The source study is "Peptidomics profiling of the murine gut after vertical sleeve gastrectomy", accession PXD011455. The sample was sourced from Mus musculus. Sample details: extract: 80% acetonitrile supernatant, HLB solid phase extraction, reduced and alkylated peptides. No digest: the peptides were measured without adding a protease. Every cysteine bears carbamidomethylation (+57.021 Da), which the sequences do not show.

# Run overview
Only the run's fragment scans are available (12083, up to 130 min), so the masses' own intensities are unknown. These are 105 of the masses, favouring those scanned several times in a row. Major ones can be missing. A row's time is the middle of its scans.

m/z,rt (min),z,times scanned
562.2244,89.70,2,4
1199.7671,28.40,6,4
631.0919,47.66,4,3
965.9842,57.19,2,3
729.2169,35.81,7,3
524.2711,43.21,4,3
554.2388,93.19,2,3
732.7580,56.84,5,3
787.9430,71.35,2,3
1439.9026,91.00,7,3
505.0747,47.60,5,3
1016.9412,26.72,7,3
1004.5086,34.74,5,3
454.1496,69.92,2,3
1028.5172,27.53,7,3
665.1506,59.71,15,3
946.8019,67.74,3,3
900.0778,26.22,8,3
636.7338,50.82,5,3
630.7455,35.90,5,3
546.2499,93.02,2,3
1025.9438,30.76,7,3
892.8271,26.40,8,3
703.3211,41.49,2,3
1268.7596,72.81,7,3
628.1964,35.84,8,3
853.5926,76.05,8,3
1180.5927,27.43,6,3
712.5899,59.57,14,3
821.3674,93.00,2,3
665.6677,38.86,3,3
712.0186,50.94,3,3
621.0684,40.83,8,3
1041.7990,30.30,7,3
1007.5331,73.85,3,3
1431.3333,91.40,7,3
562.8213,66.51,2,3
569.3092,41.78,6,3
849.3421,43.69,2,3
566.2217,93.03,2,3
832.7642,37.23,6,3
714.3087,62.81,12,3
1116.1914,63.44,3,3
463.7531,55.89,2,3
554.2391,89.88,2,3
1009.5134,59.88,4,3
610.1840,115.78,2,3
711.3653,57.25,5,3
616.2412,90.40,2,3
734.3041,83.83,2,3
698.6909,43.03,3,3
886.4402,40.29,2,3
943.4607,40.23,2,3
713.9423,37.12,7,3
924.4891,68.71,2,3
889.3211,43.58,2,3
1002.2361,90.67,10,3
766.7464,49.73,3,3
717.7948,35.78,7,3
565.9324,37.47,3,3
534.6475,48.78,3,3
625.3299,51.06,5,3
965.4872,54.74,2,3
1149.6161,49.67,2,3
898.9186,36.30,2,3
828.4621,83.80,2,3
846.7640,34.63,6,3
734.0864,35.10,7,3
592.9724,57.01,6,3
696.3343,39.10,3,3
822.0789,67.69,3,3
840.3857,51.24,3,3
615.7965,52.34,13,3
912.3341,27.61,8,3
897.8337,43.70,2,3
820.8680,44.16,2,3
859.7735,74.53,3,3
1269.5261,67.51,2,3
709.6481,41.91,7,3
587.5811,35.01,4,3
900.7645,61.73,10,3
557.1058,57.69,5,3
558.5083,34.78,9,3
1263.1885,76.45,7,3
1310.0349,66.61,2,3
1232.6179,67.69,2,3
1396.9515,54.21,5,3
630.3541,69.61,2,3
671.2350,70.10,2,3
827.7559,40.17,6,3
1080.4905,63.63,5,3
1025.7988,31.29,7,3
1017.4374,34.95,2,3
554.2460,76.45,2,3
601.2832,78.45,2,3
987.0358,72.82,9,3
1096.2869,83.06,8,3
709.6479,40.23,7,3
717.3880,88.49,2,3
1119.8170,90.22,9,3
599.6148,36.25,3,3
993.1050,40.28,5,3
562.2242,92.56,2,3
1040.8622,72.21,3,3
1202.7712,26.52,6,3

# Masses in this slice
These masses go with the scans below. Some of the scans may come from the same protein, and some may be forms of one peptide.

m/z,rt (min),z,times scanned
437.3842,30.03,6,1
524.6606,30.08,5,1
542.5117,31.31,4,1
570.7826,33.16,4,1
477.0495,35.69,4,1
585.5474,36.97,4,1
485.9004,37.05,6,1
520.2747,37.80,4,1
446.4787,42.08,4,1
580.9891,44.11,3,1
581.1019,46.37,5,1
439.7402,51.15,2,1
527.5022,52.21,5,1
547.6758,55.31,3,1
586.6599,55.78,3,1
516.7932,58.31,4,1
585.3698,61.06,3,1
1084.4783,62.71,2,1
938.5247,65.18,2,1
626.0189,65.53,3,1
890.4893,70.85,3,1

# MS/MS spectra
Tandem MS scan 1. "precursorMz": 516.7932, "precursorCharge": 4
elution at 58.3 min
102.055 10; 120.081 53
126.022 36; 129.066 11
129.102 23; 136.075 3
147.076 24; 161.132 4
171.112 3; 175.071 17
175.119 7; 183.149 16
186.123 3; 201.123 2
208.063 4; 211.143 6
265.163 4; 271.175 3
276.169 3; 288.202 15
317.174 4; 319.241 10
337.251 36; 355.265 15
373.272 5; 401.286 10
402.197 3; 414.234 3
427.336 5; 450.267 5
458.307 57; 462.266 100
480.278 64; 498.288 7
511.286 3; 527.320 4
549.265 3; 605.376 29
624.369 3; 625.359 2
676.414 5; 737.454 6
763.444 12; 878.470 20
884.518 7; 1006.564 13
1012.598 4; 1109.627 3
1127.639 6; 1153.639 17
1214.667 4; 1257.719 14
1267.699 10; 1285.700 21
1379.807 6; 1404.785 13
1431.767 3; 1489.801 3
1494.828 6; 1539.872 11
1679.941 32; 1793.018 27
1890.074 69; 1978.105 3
Top hit: SSPLGKDLLFKDSAFGLLR
Estimated probability: 0.99
Other contenders: none
Fragment assignments: 458.307 [y4]; 120.081 [F immonium]; 1679.941 [y15]; 605.376 [y5]; 1793.018 [y16]; 147.076 [a2]; 878.470 [y8]; 175.071 [b2]; 1153.639 [y10]; 183.149 [int(PL-CO)]; 288.202 [y2]; 1006.564 [y9]; 763.444 [y7]; 401.286 [y3]; 175.119 [y1]; 1379.807 [y12]; 1494.828 [y13]; 211.143 [int(PL)]; 676.414 [y6]; 402.197 [int(KDSA)]; 276.169 [int(FK)]; 414.234 [int(LGKD)]; 511.286 [int(PLGKD)]; 271.175 [y2-NH3]; 624.369 [int(PLGKDL)]; 171.112 [int(LG)]; 186.123 [int(GK)]

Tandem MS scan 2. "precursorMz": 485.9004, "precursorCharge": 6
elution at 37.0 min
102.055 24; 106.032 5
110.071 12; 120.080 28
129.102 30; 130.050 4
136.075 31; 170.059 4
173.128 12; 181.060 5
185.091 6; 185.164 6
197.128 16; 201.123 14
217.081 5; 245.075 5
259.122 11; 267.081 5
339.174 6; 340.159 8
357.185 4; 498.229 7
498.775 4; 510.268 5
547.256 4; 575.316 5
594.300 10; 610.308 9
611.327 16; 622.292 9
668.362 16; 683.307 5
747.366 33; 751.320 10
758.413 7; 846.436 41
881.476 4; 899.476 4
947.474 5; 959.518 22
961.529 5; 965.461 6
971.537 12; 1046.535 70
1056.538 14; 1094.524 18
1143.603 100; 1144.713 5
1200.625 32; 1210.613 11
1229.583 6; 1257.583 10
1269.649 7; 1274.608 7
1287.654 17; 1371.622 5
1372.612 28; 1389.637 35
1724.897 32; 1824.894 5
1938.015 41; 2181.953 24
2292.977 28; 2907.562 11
Top hit: unassigned

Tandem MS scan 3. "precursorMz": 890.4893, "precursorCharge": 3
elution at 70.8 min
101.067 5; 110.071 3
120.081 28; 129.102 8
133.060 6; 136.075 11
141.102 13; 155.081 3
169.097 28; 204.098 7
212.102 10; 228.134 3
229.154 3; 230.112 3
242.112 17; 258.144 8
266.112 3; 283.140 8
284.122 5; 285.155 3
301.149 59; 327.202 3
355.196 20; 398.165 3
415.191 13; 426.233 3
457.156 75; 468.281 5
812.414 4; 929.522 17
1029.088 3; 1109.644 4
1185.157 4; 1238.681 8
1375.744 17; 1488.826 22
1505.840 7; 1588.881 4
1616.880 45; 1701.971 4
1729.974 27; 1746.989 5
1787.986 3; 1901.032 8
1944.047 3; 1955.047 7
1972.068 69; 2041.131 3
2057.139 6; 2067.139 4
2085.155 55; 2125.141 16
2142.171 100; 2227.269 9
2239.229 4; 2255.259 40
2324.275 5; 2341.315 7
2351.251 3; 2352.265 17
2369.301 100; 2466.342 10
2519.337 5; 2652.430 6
Top hit: (ac)-AQILPIRFQEHLQLQNLGINPAN
Estimated probability: 0.99
Other contenders: none
Fragment assignments: 2369.301 [b20]; 2142.171 [b18]; 1972.068 [b16]; 301.149 [y3]; 2085.155 [b17]; 1616.880 [b13]; 2255.259 [b19]; 120.081 [F immonium]; 169.097 [int(PA)]; 1729.974 [b14]; 1488.826 [b12]; 355.196 [b3]; 242.112 [b2]; 2352.265 [b20-NH3]; 1375.744 [b11]; 929.522 [b15(2+)]; 2125.141 [b18-NH3]; 415.191 [y4]; 141.102 [int(PA-CO)]; 2466.342 [b21]; 212.102 [int(NP)]; 2227.269 [a19]; 283.140 [y3-H2O]; 1238.681 [b10]; 204.098 [y2]; 2341.315 [a20]; 1955.047 [b16-NH3]; 133.060 [y1]; 284.122 [y3-NH3]; 468.281 [b4]; 1588.881 [a13]; 1701.971 [a14]; 1185.157 [b20(2+)]; 2067.139 [b17-H2O]; 1109.644 [b9]; 285.155 [int(NLG)]; 110.071 [H immonium]; 327.202 [a3]; 228.134 [int(NL)]; 398.165 [y4-NH3]

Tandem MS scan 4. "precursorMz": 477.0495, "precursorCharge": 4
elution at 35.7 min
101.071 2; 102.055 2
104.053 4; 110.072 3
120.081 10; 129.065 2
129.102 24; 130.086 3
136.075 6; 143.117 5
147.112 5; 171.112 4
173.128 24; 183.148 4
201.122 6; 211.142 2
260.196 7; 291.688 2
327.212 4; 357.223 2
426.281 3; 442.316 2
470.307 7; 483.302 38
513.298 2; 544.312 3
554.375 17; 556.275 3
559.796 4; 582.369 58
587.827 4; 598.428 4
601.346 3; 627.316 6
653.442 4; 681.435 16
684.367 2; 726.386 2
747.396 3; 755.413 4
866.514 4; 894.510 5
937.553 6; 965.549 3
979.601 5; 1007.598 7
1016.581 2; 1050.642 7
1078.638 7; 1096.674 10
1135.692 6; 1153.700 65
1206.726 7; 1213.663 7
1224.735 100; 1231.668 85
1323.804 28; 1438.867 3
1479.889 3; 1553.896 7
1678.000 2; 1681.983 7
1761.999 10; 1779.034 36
Top hit: RAVVGVVAGGGRIDKPILK
Estimated probability: 0.99
Other contenders: none
Fragment assignments: 1224.735 [y12]; 1153.700 [y11]; 582.369 [b6]; 483.302 [b5]; 1323.804 [y13]; 129.102 [y1-H2O]; 554.375 [a6]; 681.435 [b7]; 1096.674 [y10]; 1206.726 [y12-H2O]; 260.196 [y2]; 1135.692 [y11-H2O]; 143.117 [int(AV-CO)]; 147.112 [y1]; 653.442 [a7]; 598.428 [y5]; 327.212 [b3]; 183.148 [int(PI-CO)]; 171.112 [int(AV)]; 866.514 [b10]; 426.281 [b4]; 130.086 [y1-NH3]; 1479.889 [y15]; 211.142 [int(PI)]; 101.071 [int(AG-CO)]; 129.065 [int(AG)]; 291.688 [b6(2+)]

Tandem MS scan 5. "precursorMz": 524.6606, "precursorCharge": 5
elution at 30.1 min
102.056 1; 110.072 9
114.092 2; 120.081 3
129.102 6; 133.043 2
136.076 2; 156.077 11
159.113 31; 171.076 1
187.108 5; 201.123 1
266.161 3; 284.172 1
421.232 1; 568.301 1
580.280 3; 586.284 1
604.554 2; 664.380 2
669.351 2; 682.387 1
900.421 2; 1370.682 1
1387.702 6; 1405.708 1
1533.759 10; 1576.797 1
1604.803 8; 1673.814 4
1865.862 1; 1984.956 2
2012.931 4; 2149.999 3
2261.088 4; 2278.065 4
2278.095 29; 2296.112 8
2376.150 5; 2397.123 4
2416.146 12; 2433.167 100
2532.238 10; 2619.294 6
Top hit: SVGNMRKCSTSRLLEACTFHKH
Estimated probability: 0.90
Other contenders: none
Fragment assignments: 2433.167 [y20]; 159.113 [a2]; 2416.146 [y20-NH3]; 156.077 [y1]; 2532.238 [y21]; 110.072 [H immonium]; 2376.150 [y19]; 187.108 [b2]; 120.081 [F immonium]; 266.161 [y2-H2O]; 669.351 [y5]; 133.043 [C(cam) immonium]; 900.421 [y7]; 102.056 [E immonium]; 421.232 [y3]; 284.172 [y2]; 568.301 [y4]

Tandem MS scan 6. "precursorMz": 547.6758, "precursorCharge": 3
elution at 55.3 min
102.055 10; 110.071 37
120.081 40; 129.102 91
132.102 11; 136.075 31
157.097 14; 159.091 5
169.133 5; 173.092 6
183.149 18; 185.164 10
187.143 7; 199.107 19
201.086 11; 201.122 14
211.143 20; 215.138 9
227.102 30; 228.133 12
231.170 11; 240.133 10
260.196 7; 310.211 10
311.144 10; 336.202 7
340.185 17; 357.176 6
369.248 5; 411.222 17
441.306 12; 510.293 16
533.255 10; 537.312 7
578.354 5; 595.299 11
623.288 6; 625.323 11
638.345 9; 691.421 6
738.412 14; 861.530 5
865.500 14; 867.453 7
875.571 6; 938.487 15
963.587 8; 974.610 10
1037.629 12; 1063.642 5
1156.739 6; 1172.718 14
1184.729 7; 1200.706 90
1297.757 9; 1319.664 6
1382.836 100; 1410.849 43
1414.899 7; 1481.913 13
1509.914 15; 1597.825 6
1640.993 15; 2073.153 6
Top hit: PELAVQKVVVHPLVL
Estimated probability: 0.99
Other contenders: none
Fragment assignments: 1200.706 [b11]; 1410.849 [b13]; 110.071 [H immonium]; 227.102 [b2]; 199.107 [a2]; 340.185 [b3]; 411.222 [b4]; 510.293 [b5]; 1509.914 [b14]; 1172.718 [a11]; 1481.913 [a14]; 441.306 [y4]; 132.102 [y1]; 231.170 [y2]; 102.055 [E immonium]; 310.211 [int(PLV)]; 638.345 [b6]; 1297.757 [b12]; 1414.899 [y13]; 336.202 [int(VVH)]; 875.571 [y8]; 1063.642 [b10]

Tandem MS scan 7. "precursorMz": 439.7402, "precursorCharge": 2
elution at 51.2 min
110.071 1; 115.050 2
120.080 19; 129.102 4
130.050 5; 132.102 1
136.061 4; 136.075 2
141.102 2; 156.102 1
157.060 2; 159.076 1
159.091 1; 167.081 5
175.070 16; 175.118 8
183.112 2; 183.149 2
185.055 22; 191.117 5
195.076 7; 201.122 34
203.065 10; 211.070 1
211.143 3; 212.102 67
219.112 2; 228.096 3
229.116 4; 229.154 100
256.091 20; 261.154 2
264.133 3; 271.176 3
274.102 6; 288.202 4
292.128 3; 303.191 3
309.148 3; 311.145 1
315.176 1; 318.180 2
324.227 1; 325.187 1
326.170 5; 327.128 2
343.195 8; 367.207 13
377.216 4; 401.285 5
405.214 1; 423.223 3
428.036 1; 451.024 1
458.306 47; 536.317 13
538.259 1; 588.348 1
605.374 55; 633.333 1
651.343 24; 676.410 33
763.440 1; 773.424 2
Compared with scan 1, this peptide measures about 1185.68 Da lighter. Shared peaks include scan 1's y1, y2, y3, y4, y5, y6 and y7.
Top hit: DSAFGLLR
Estimated probability: 0.99
Other contenders: none
Fragment assignments: 605.374 [y5]; 458.306 [y4]; 676.410 [y6]; 185.055 [b2-H2O]; 256.091 [b3-H2O]; 120.080 [F immonium]; 175.070 [a2]; 203.065 [b2]; 175.118 [y1]; 274.102 [b3]; 191.117 [int(AF-CO)]; 401.285 [y3]; 288.202 [y2]; 271.176 [y2-NH3]; 303.191 [y5(2+)]; 219.112 [int(AF)]; 318.180 [int(FGL)]; 588.348 [y5-NH3]; 159.076 [int(SA)]; 763.440 [y7]

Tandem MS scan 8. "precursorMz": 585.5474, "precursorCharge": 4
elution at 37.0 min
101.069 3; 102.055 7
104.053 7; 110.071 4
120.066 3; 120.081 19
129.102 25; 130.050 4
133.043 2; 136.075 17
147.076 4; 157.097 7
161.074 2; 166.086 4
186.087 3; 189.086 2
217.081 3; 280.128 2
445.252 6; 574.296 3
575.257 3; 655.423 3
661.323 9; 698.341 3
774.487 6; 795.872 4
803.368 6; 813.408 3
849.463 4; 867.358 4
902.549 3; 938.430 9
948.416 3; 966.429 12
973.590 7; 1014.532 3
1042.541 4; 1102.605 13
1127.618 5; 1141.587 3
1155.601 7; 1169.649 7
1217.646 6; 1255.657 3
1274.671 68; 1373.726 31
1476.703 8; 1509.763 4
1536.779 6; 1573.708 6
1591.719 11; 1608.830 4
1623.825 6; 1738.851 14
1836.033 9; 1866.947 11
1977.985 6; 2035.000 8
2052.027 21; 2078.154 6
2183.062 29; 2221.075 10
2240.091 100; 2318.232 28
Top hit: VGMGQKDSYVGDEAQSKRGILT
Estimated probability: 0.99
Other contenders: none
Fragment assignments: 2240.091 [y21]; 1274.671 [y12]; 1373.726 [y13]; 2183.062 [y20]; 129.102 [a2]; 2052.027 [y19]; 136.075 [Y immonium]; 1738.851 [y16]; 1102.605 [y10]; 966.429 [b9]; 1866.947 [y17]; 938.430 [a9]; 2035.000 [y19-NH3]; 973.590 [y9]; 157.097 [b2]; 102.055 [y1-H2O]; 104.053 [M immonium]; 1623.825 [y15]; 1977.985 [y18-NH3]; 774.487 [y7]; 1536.779 [y14]; 803.368 [b8]; 1217.646 [y11]; 948.416 [b9-H2O]; 902.549 [y8]; 120.066 [y1]; 186.087 [int(GQ)]

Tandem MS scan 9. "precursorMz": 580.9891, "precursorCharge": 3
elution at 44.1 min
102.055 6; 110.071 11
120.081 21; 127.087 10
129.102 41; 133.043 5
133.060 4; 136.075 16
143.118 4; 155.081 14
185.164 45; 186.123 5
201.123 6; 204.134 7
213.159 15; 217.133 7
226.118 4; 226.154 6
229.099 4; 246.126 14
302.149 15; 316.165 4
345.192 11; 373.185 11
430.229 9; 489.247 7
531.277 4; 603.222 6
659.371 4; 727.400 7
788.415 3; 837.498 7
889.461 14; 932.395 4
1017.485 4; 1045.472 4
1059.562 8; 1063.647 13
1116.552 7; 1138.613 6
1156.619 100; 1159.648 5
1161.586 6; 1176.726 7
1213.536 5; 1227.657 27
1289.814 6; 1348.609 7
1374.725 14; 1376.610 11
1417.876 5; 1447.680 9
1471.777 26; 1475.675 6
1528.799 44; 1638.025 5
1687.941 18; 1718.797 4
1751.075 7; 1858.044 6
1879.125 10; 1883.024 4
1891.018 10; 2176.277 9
Top hit: LVGPFAPGITEKTPEGK
Estimated probability: 0.99
Other contenders: none
Fragment assignments: 1156.619 [y11]; 185.164 [a2]; 1528.799 [y15]; 129.102 [y1-H2O]; 1227.657 [y12]; 1471.777 [y14]; 120.081 [F immonium]; 302.149 [int(GPF)]; 213.159 [b2]; 1374.725 [y13]; 155.081 [int(GP)]; 889.461 [y8]; 373.185 [int(GPFA)]; 127.087 [int(GP-CO)]; 430.229 [y4]; 1059.562 [y10]; 204.134 [y2]; 1138.613 [y11-H2O]; 102.055 [E immonium]; 186.123 [y2-H2O]; 531.277 [y5]; 316.165 [int(PFA)]; 226.118 [int(APG)]; 659.371 [y6]; 788.415 [y7]

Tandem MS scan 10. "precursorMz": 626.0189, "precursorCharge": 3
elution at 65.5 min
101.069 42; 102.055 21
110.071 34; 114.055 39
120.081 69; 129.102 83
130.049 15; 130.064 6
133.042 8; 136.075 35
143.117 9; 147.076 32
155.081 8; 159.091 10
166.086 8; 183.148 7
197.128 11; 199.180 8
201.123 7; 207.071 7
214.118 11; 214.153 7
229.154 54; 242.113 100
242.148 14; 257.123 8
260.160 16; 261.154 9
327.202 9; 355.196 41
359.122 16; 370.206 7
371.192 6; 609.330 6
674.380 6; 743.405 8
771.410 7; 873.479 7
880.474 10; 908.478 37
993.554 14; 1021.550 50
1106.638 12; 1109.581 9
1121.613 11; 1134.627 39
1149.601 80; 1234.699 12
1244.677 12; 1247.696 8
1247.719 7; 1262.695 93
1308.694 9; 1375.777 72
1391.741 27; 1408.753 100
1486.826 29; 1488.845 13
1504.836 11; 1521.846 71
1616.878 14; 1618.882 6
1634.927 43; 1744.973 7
Relative to scan 3, this peptide measures about 793.41 Da lighter. The peaks in common include scan 3's b2, b3, b12 and b13.
Top hit: (ac)-AQILPIRFQEHLQLQ
Estimated probability: 0.99
Other contenders: none
Fragment assignments: 1408.753 [y11]; 242.113 [b2]; 1521.846 [y12]; 120.081 [F immonium]; 1634.927 [y13]; 355.196 [b3]; 114.055 [b1]; 110.071 [H immonium]; 147.076 [y1]; 1391.741 [y11-NH3]; 102.055 [E immonium]; 260.160 [y2]; 130.049 [y1-NH3]; 242.148 [y2-H2O]; 1616.878 [b13]; 1488.845 [b12]; 1504.836 [y12-NH3]; 214.118 [a2]; 327.202 [a3]; 1744.973 [y14-H2O]; 370.206 [y3-H2O]; 771.410 [int(PIRFQE)]; 873.479 [y14-NH3(2+)]; 371.192 [y3-NH3]

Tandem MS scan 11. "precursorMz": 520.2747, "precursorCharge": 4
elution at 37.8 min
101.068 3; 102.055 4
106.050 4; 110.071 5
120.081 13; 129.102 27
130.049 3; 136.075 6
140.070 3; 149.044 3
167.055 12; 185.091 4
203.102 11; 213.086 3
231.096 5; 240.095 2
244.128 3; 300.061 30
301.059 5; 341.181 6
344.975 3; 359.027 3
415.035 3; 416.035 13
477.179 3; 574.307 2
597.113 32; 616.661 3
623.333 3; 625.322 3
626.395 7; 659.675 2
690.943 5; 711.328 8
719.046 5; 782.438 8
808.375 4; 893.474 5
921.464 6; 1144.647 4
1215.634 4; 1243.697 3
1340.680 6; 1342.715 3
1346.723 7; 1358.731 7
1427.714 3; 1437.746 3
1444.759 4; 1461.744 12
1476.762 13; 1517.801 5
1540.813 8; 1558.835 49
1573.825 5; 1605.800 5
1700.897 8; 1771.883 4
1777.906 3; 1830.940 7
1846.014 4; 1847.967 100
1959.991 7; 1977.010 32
Top hit: TTREFNVVIVAVDSGSPSLS
Estimated probability: 0.35
Other contenders: none
Fragment assignments: 1977.010 [y19]; 120.081 [F immonium]; 203.102 [b2]; 1959.991 [y19-NH3]; 921.464 [b18-H2O(2+)]; 1573.825 [y16-NH3]; 1444.759 [b13]; 185.091 [b2-H2O]; 102.055 [E immonium]; 106.050 [y1]

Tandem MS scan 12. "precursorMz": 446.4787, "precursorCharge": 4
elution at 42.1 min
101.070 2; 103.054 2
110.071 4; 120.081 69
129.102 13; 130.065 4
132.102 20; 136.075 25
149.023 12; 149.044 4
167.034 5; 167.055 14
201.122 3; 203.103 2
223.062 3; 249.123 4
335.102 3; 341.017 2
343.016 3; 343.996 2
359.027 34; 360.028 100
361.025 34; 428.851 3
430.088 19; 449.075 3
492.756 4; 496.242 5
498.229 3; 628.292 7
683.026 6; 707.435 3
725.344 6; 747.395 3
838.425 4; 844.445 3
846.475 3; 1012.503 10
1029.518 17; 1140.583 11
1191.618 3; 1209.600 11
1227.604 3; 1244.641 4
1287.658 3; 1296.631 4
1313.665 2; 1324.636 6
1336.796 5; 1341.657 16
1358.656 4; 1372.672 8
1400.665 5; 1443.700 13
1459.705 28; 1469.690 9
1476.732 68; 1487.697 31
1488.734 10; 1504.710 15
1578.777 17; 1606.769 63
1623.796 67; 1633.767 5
Top hit: PREDRATWKSNYFL
Estimated probability: 0.99
Other contenders: none
Fragment assignments: 120.081 [F immonium]; 1476.732 [a12]; 1487.697 [b12-NH3]; 136.075 [Y immonium]; 132.102 [y1]; 1341.657 [b11]; 1504.710 [b12]; 1209.600 [b10-H2O]; 1140.583 [b9]; 1012.503 [b8]; 1324.636 [b11-NH3]; 1400.665 [y11]; 1633.767 [b13-H2O]; 498.229 [b4]; 1227.604 [b10]; 1313.665 [a11]

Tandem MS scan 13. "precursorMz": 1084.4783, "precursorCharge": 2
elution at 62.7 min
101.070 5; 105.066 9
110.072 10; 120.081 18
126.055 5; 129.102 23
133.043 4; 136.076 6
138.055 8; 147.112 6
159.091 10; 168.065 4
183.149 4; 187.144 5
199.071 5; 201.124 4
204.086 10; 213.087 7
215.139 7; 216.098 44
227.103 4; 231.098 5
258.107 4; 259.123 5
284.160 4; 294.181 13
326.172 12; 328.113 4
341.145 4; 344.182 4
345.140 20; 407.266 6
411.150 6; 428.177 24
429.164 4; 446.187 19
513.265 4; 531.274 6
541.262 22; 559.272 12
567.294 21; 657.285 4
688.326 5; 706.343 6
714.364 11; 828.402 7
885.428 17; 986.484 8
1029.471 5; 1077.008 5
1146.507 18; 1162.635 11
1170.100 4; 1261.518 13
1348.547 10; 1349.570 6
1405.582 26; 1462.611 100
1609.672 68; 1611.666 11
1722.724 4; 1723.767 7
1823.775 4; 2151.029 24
Top hit: SQETLFGGSDCTGNFCLFK
Estimated probability: 0.99
Other contenders: none
Fragment assignments: 1462.611 [y13]; 1609.672 [y14]; 216.098 [b2]; 1405.582 [y12]; 428.177 [b4-H2O]; 129.102 [y1-H2O]; 541.262 [b5-H2O]; 567.294 [y4]; 345.140 [b3]; 446.187 [b4]; 1146.507 [y9]; 120.081 [F immonium]; 885.428 [y7]; 1261.518 [y10]; 294.181 [y2]; 326.172 [int(ETL-H2O)]; 559.272 [b5]; 714.364 [y5]; 1348.547 [y11]; 986.484 [y8]; 215.139 [int(TL)]; 828.402 [y6]; 213.087 [int(ET-H2O)]; 531.274 [a5]; 706.343 [b6]; 407.266 [y3]; 147.112 [y1]; 199.071 [b2-NH3]; 231.098 [int(ET)]; 688.326 [b6-H2O]; 101.070 [Q immonium]; 187.144 [int(TL-CO)]; 429.164 [b4-NH3]; 328.113 [b3-NH3]; 344.182 [int(ETL)]; 258.107 [int(QE)]; 133.043 [C(cam) immonium]

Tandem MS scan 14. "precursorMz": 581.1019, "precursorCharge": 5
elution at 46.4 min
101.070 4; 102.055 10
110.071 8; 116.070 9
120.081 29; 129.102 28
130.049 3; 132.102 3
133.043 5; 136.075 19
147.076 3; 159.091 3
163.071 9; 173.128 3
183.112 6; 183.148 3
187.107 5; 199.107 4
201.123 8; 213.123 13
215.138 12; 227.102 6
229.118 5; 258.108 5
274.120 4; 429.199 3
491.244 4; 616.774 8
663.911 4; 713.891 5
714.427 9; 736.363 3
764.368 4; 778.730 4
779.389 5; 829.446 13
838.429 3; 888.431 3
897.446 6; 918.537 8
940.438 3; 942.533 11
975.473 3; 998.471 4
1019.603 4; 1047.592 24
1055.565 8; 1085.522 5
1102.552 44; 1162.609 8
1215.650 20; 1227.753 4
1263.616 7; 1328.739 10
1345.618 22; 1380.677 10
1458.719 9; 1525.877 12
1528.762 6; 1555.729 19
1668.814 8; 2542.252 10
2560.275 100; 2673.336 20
Top hit: EVLPEKADRDQYELLCLDNTRKPV
Estimated probability: 0.90
Other contenders: none
Fragment assignments: 2560.275 [y21]; 1102.552 [y9]; 1215.650 [y10]; 2673.336 [y22]; 136.075 [Y immonium]; 1555.729 [b13-H2O]; 829.446 [y7]; 215.138 [y2]; 942.533 [y8]; 1328.739 [y11]; 102.055 [a1]; 2542.252 [b21-NH3]; 714.427 [y6]; 1668.814 [b14-H2O]; 201.123 [a2]; 1263.616 [b11-H2O]; 227.102 [int(PE)]; 133.043 [C(cam) immonium]; 1085.522 [y9-NH3]; 229.118 [b2]; 778.730 [y19(3+)]; 199.107 [int(PE-CO)]; 274.120 [int(LC)]; 101.070 [Q immonium]

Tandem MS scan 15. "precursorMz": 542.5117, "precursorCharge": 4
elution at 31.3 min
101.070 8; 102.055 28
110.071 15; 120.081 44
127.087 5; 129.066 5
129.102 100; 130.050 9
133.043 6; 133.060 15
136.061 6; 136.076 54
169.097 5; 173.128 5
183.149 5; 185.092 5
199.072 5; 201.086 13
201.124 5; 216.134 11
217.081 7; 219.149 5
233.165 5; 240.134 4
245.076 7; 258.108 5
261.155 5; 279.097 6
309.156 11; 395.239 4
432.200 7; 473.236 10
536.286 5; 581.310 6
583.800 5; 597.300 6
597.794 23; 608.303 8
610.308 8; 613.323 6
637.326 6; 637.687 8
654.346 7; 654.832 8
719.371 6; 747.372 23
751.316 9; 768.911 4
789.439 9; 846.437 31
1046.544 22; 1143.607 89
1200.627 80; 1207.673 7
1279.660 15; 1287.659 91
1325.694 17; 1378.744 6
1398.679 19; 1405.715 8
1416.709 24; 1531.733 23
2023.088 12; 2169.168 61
Top hit: SKQEYDESGPSIVHRKCF
Estimated probability: 0.98
Other contenders: none
Fragment assignments: 1287.659 [y11]; 1143.607 [y9]; 1200.627 [y10]; 136.076 [Y immonium]; 120.081 [F immonium]; 846.437 [y6]; 102.055 [E immonium]; 1416.709 [y12]; 1531.733 [y13]; 747.372 [y5]; 1046.544 [y8]; 1398.679 [y12-H2O]; 110.071 [H immonium]; 216.134 [b2]; 473.236 [b4]; 751.316 [b6]; 101.070 [Q immonium]; 610.308 [y4]; 245.076 [int(DE)]; 217.081 [int(ES)]; 133.043 [C(cam) immonium]; 279.097 [int(YD)]; 258.108 [int(QE)]; 199.072 [int(ES-H2O)]; 201.124 [int(SI)]; 173.128 [int(SI-CO)]; 185.092 [int(PS)]

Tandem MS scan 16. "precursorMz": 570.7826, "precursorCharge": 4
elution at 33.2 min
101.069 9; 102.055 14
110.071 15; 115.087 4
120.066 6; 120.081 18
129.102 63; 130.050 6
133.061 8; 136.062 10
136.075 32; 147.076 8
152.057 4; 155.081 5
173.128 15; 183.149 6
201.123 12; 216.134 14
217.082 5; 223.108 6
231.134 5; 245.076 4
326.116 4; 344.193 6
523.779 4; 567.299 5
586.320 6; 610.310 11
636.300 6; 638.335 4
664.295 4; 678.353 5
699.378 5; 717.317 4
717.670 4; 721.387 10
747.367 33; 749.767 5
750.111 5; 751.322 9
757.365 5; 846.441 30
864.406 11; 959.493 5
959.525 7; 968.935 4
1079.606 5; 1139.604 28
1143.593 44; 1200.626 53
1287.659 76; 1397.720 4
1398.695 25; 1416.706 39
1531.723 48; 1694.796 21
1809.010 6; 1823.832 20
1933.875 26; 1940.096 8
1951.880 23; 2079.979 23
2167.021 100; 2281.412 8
Relative to scan 15, the neutral mass is about 113.08 Da heavier. Shared peaks include that scan's y4, y5, y6, y9, y10, y11, y12 and y13. Shifted by that mass: that scan's b4 to 586.320 (b5 here), b6 to 864.406 (b7 here).
Top hit: ISKQEYDESGPSIVHRKCF
Estimated probability: 0.99
Other contenders: none
Fragment assignments: 2167.021 [y18]; 1287.659 [y11]; 1200.626 [y10]; 1531.723 [y13]; 1143.593 [y9]; 1416.706 [y12]; 747.367 [y5]; 136.075 [Y immonium]; 846.441 [y6]; 1933.875 [y16-H2O]; 1398.695 [y12-H2O]; 2079.979 [y17]; 1951.880 [y16]; 1694.796 [y14]; 1823.832 [y15]; 120.081 [F immonium]; 110.071 [H immonium]; 173.128 [a2]; 102.055 [E immonium]; 216.134 [int(SK)]; 201.123 [b2]; 864.406 [b7]; 610.310 [y4]; 101.069 [Q immonium]; 959.525 [y7]; 586.320 [b5]; 344.193 [int(SKQ)]; 757.365 [y13-H2O(2+)]; 155.081 [int(GP)]; 217.082 [int(ES)]; 326.116 [y2]; 523.779 [y8(2+)]; 245.076 [int(DE)]

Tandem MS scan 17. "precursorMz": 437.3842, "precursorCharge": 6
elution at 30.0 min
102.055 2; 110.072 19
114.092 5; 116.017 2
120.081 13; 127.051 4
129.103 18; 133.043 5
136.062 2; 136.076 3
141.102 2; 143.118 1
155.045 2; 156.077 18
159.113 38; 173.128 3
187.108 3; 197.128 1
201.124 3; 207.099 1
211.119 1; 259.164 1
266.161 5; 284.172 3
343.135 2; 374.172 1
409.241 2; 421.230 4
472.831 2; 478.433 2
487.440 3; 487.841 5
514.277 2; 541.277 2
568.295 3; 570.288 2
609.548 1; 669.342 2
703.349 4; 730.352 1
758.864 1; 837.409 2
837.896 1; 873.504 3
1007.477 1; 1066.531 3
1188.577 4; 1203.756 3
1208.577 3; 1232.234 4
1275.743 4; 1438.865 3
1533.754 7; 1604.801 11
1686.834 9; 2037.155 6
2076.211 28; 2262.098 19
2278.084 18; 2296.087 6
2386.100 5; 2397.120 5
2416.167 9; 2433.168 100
Same neutral mass as scan 5, in a different charge state and at about the same time. Recurring here: that scan's b2, y1, y2, y3, y4, y5 and y20.
Top hit: SVGNMRKCSTSRLLEACTFHKH
Estimated probability: 0.90
Other contenders: none
Fragment assignments: 2433.168 [y20]; 159.113 [a2]; 110.072 [H immonium]; 2262.098 [y18]; 156.077 [y1]; 120.081 [F immonium]; 1686.834 [y14]; 266.161 [y2-H2O]; 133.043 [C(cam) immonium]; 1188.577 [y19(2+)]; 421.230 [y3]; 187.108 [b2]; 1208.577 [y20-NH3(2+)]; 568.295 [y4]; 284.172 [y2]; 102.055 [E immonium]; 514.277 [int(TFHK)]; 669.342 [y5]; 211.119 [y3(2+)]

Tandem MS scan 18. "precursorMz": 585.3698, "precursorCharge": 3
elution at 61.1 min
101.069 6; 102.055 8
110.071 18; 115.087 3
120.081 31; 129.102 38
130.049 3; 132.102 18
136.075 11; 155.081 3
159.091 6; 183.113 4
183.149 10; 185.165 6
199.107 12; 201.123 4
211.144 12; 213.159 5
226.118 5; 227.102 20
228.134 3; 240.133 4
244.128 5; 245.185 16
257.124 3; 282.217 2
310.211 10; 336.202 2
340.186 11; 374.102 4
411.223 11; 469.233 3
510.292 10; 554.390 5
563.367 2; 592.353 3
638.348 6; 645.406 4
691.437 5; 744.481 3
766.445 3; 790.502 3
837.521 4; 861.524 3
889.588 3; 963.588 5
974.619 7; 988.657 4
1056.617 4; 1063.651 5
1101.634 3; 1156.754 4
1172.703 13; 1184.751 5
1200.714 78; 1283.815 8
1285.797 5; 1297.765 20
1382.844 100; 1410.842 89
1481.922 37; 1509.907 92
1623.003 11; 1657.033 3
Relative to scan 6, the neutral mass is about 113.08 Da heavier. Shared peaks include scan 6's b5, b6, b10, b11, b12, b13, b14 and y1. Moved by the same mass: that scan's y4 to 554.390 (y5 here), y8 to 988.657 (y9 here).
Top hit: PELAVQKVVVHPLVLL
Estimated probability: 0.99
Other contenders: none
Fragment assignments: 1382.844 [a13]; 1509.907 [b14]; 1410.842 [b13]; 1200.714 [b11]; 1481.922 [a14]; 1297.765 [b12]; 227.102 [b2]; 132.102 [y1]; 110.071 [H immonium]; 245.185 [y2]; 211.144 [int(PL)]; 199.107 [a2]; 411.223 [b4]; 340.186 [b3]; 1623.003 [b15]; 510.292 [b5]; 183.149 [int(PL-CO)]; 310.211 [int(PLV)]; 102.055 [E immonium]; 185.165 [int(LV-CO)]; 638.348 [b6]; 213.159 [int(LV)]; 1063.651 [b10]; 554.390 [y5]; 988.657 [y9]; 889.588 [y8]; 766.445 [b7]; 592.353 [b11-NH3(2+)]; 1657.033 [y15]; 228.134 [int(VQ)]; 336.202 [int(VVH)]

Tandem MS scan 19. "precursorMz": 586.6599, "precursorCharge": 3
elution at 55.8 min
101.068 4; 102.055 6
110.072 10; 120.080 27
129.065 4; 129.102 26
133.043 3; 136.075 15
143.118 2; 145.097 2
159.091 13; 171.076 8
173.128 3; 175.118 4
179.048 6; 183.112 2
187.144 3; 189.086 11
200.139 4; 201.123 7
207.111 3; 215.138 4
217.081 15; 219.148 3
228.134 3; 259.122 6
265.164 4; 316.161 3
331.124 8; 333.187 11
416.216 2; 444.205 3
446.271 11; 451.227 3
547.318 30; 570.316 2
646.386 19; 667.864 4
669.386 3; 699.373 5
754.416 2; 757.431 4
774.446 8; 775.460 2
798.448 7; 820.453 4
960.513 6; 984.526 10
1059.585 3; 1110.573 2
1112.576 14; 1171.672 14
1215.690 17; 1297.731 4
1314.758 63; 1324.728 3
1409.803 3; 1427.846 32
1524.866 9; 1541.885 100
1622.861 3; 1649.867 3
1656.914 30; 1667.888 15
Top hit: TDNLVRVWQVTIGTR
Estimated probability: 0.99
Other contenders: none
Fragment assignments: 1541.885 [y13]; 1314.758 [y11]; 1427.846 [y12]; 1656.914 [y14]; 547.318 [y5]; 646.386 [y6]; 1215.690 [y10]; 217.081 [b2]; 1112.576 [b9]; 159.091 [W immonium]; 446.271 [y4]; 333.187 [y3]; 189.086 [a2]; 984.526 [b8]; 1524.866 [y13-NH3]; 331.124 [b3]; 774.446 [y7]; 798.448 [b7]; 201.123 [int(VT)]; 960.513 [y8]; 699.373 [b6]; 200.139 [int(NL-CO)]; 175.118 [y1]; 1297.731 [y11-NH3]; 215.138 [int(TI)]; 820.453 [y14-NH3(2+)]; 173.128 [int(VT-CO)]; 444.205 [b4]; 228.134 [int(NL)]; 1059.585 [y9]; 316.161 [y3-NH3]; 187.144 [int(TI-CO)]; 416.216 [a4]; 570.316 [int(RVWQ)]; 183.112 [int(VT-H2O)]

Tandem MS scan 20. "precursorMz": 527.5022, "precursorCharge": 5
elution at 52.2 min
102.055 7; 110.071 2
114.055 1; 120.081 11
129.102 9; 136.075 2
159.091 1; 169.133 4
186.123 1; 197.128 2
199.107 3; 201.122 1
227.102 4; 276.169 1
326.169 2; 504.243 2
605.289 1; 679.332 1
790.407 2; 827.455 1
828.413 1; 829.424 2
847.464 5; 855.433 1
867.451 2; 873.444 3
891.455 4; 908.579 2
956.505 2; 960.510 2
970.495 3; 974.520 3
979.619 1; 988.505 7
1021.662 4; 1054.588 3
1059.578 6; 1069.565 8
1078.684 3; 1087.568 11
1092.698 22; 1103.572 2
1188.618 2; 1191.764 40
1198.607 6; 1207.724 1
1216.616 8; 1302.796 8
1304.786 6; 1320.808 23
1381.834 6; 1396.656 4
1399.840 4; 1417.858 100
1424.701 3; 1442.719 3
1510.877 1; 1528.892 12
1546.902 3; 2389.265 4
Top hit: (ac)-AFKDTGKTPVEPEVAIHRIRITL
Estimated probability: 0.99
Other contenders: none
Fragment assignments: 1417.858 [y12]; 1191.764 [y10]; 1320.808 [y11]; 1092.698 [y9]; 1528.892 [y13-H2O]; 120.081 [F immonium]; 1087.568 [b10]; 1216.616 [b11]; 1302.796 [y11-H2O]; 1069.565 [b10-H2O]; 988.505 [b9]; 102.055 [E immonium]; 1198.607 [b11-H2O]; 1059.578 [a10]; 1021.662 [y8]; 891.455 [b8]; 169.133 [int(PV-CO)]; 227.102 [int(EP)]; 1399.840 [y12-H2O]; 199.107 [int(TP)]; 1442.719 [b13]; 1546.902 [y13]; 970.495 [b9-H2O]; 1424.701 [b13-H2O]; 873.444 [b8-H2O]; 790.407 [b7]; 197.128 [int(PV)]; 1188.618 [a11]; 504.243 [b4]; 960.510 [a9]; 326.169 [int(PVE)]; 908.579 [y7]; 110.071 [H immonium]; 605.289 [b5]; 114.055 [b1]; 186.123 [int(GK)]; 276.169 [int(FK)]

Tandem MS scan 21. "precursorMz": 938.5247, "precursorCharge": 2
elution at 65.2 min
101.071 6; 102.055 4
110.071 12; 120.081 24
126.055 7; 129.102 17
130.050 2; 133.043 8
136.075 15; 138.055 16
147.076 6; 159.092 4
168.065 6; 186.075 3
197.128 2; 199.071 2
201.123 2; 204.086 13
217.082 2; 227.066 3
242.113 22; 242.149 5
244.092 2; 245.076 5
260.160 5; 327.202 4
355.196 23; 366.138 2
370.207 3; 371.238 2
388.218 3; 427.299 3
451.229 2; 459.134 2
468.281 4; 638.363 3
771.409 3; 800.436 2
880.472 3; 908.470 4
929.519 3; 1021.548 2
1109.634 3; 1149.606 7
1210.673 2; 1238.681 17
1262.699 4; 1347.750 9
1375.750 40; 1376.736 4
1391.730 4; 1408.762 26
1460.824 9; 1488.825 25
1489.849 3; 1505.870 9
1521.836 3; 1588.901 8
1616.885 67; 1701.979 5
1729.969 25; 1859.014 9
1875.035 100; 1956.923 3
The same neutral mass as scan 10, at another charge and at about the same time. Shared peaks include scan 10's b2, b3, b12, b13, y1, y2, y11 and y12.
Top hit: (ac)-AQILPIRFQEHLQLQ
Estimated probability: 0.99
Other contenders: none
Fragment assignments: 1616.885 [b13]; 1375.750 [b11]; 1408.762 [y11]; 1488.825 [b12]; 1729.969 [b14]; 120.081 [F immonium]; 355.196 [b3]; 242.113 [b2]; 1238.681 [b10]; 110.071 [H immonium]; 1460.824 [a12]; 1347.750 [a11]; 1588.901 [a13]; 101.071 [Q immonium]; 147.076 [y1]; 242.149 [y2-H2O]; 1701.979 [a14]; 260.160 [y2]; 468.281 [b4]; 102.055 [E immonium]; 327.202 [a3]; 1391.730 [y11-NH3]; 1109.634 [b9]; 370.207 [y3-H2O]; 638.363 [y5]; 929.519 [precursor-H2O(2+)]; 771.409 [int(PIRFQE)]; 1521.836 [y12]; 388.218 [y3]; 130.050 [y1-NH3]; 800.436 [b13-NH3(2+)]

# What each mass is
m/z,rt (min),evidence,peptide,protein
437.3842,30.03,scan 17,SVGNMRKCSTSRLLEACTFHKH,Tf
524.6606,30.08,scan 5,SVGNMRKCSTSRLLEACTFHKH,Tf
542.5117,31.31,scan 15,SKQEYDESGPSIVHRKCF,Actb (or a close relative)
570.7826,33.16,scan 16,ISKQEYDESGPSIVHRKCF,Actb (or a close relative)
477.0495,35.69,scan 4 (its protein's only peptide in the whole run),RAVVGVVAGGGRIDKPILK,Rpl8 (rests on one peptide)
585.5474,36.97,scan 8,VGMGQKDSYVGDEAQSKRGILT,Actb (or a close relative)
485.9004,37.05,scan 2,unknown,-
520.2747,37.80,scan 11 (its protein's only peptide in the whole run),TTREFNVVIVAVDSGSPSLS (only a guess),"Pcdh7, if the peptide is right (rests on one peptide)"
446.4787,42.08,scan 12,PREDRATWKSNYFL,Rplp0
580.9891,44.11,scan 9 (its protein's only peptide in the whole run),LVGPFAPGITEKTPEGK,Plin3 (rests on one peptide)
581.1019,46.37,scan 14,EVLPEKADRDQYELLCLDNTRKPV,Tf
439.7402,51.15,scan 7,DSAFGLLR,Tf
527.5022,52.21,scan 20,(ac)-AFKDTGKTPVEPEVAIHRIRITL,Rps20
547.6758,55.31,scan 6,PELAVQKVVVHPLVL,Psmd7
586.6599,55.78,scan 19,TDNLVRVWQVTIGTR,Rack1
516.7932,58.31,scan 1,SSPLGKDLLFKDSAFGLLR,Tf
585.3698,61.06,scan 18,PELAVQKVVVHPLVLL,Psmd7
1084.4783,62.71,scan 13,SQETLFGGSDCTGNFCLFK,Tf
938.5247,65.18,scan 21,(ac)-AQILPIRFQEHLQLQ,Cltc
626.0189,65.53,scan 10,(ac)-AQILPIRFQEHLQLQ,Cltc
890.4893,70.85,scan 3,(ac)-AQILPIRFQEHLQLQNLGINPAN,Cltc

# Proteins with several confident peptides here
- Scans 1, 5, 7, 13, 14 and 17: 5 peptides of Serotransferrin (Tf, Q921I1). These scans cover residues 231-254, 305-323, 623-641 and 676-697 of its 697 residues.
- Scans 3, 10 and 21: 2 peptides of Clathrin heavy chain 1 (Cltc, Q68FD5). These scans cover residues 2-24 of its 1675 residues.
- Scans 6 and 18: 2 peptides of 26S proteasome non-ATPase regulatory subunit 7 (Psmd7, P26516). These scans cover residues 2-17 of its 321 residues.
- Scans 8, 15 and 16: 3 peptides of Actin, cytoplasmic 1 (Actb, P60710). These scans cover residues 45-66 and 357-375 of its 375 residues. Each could also come from a close relative.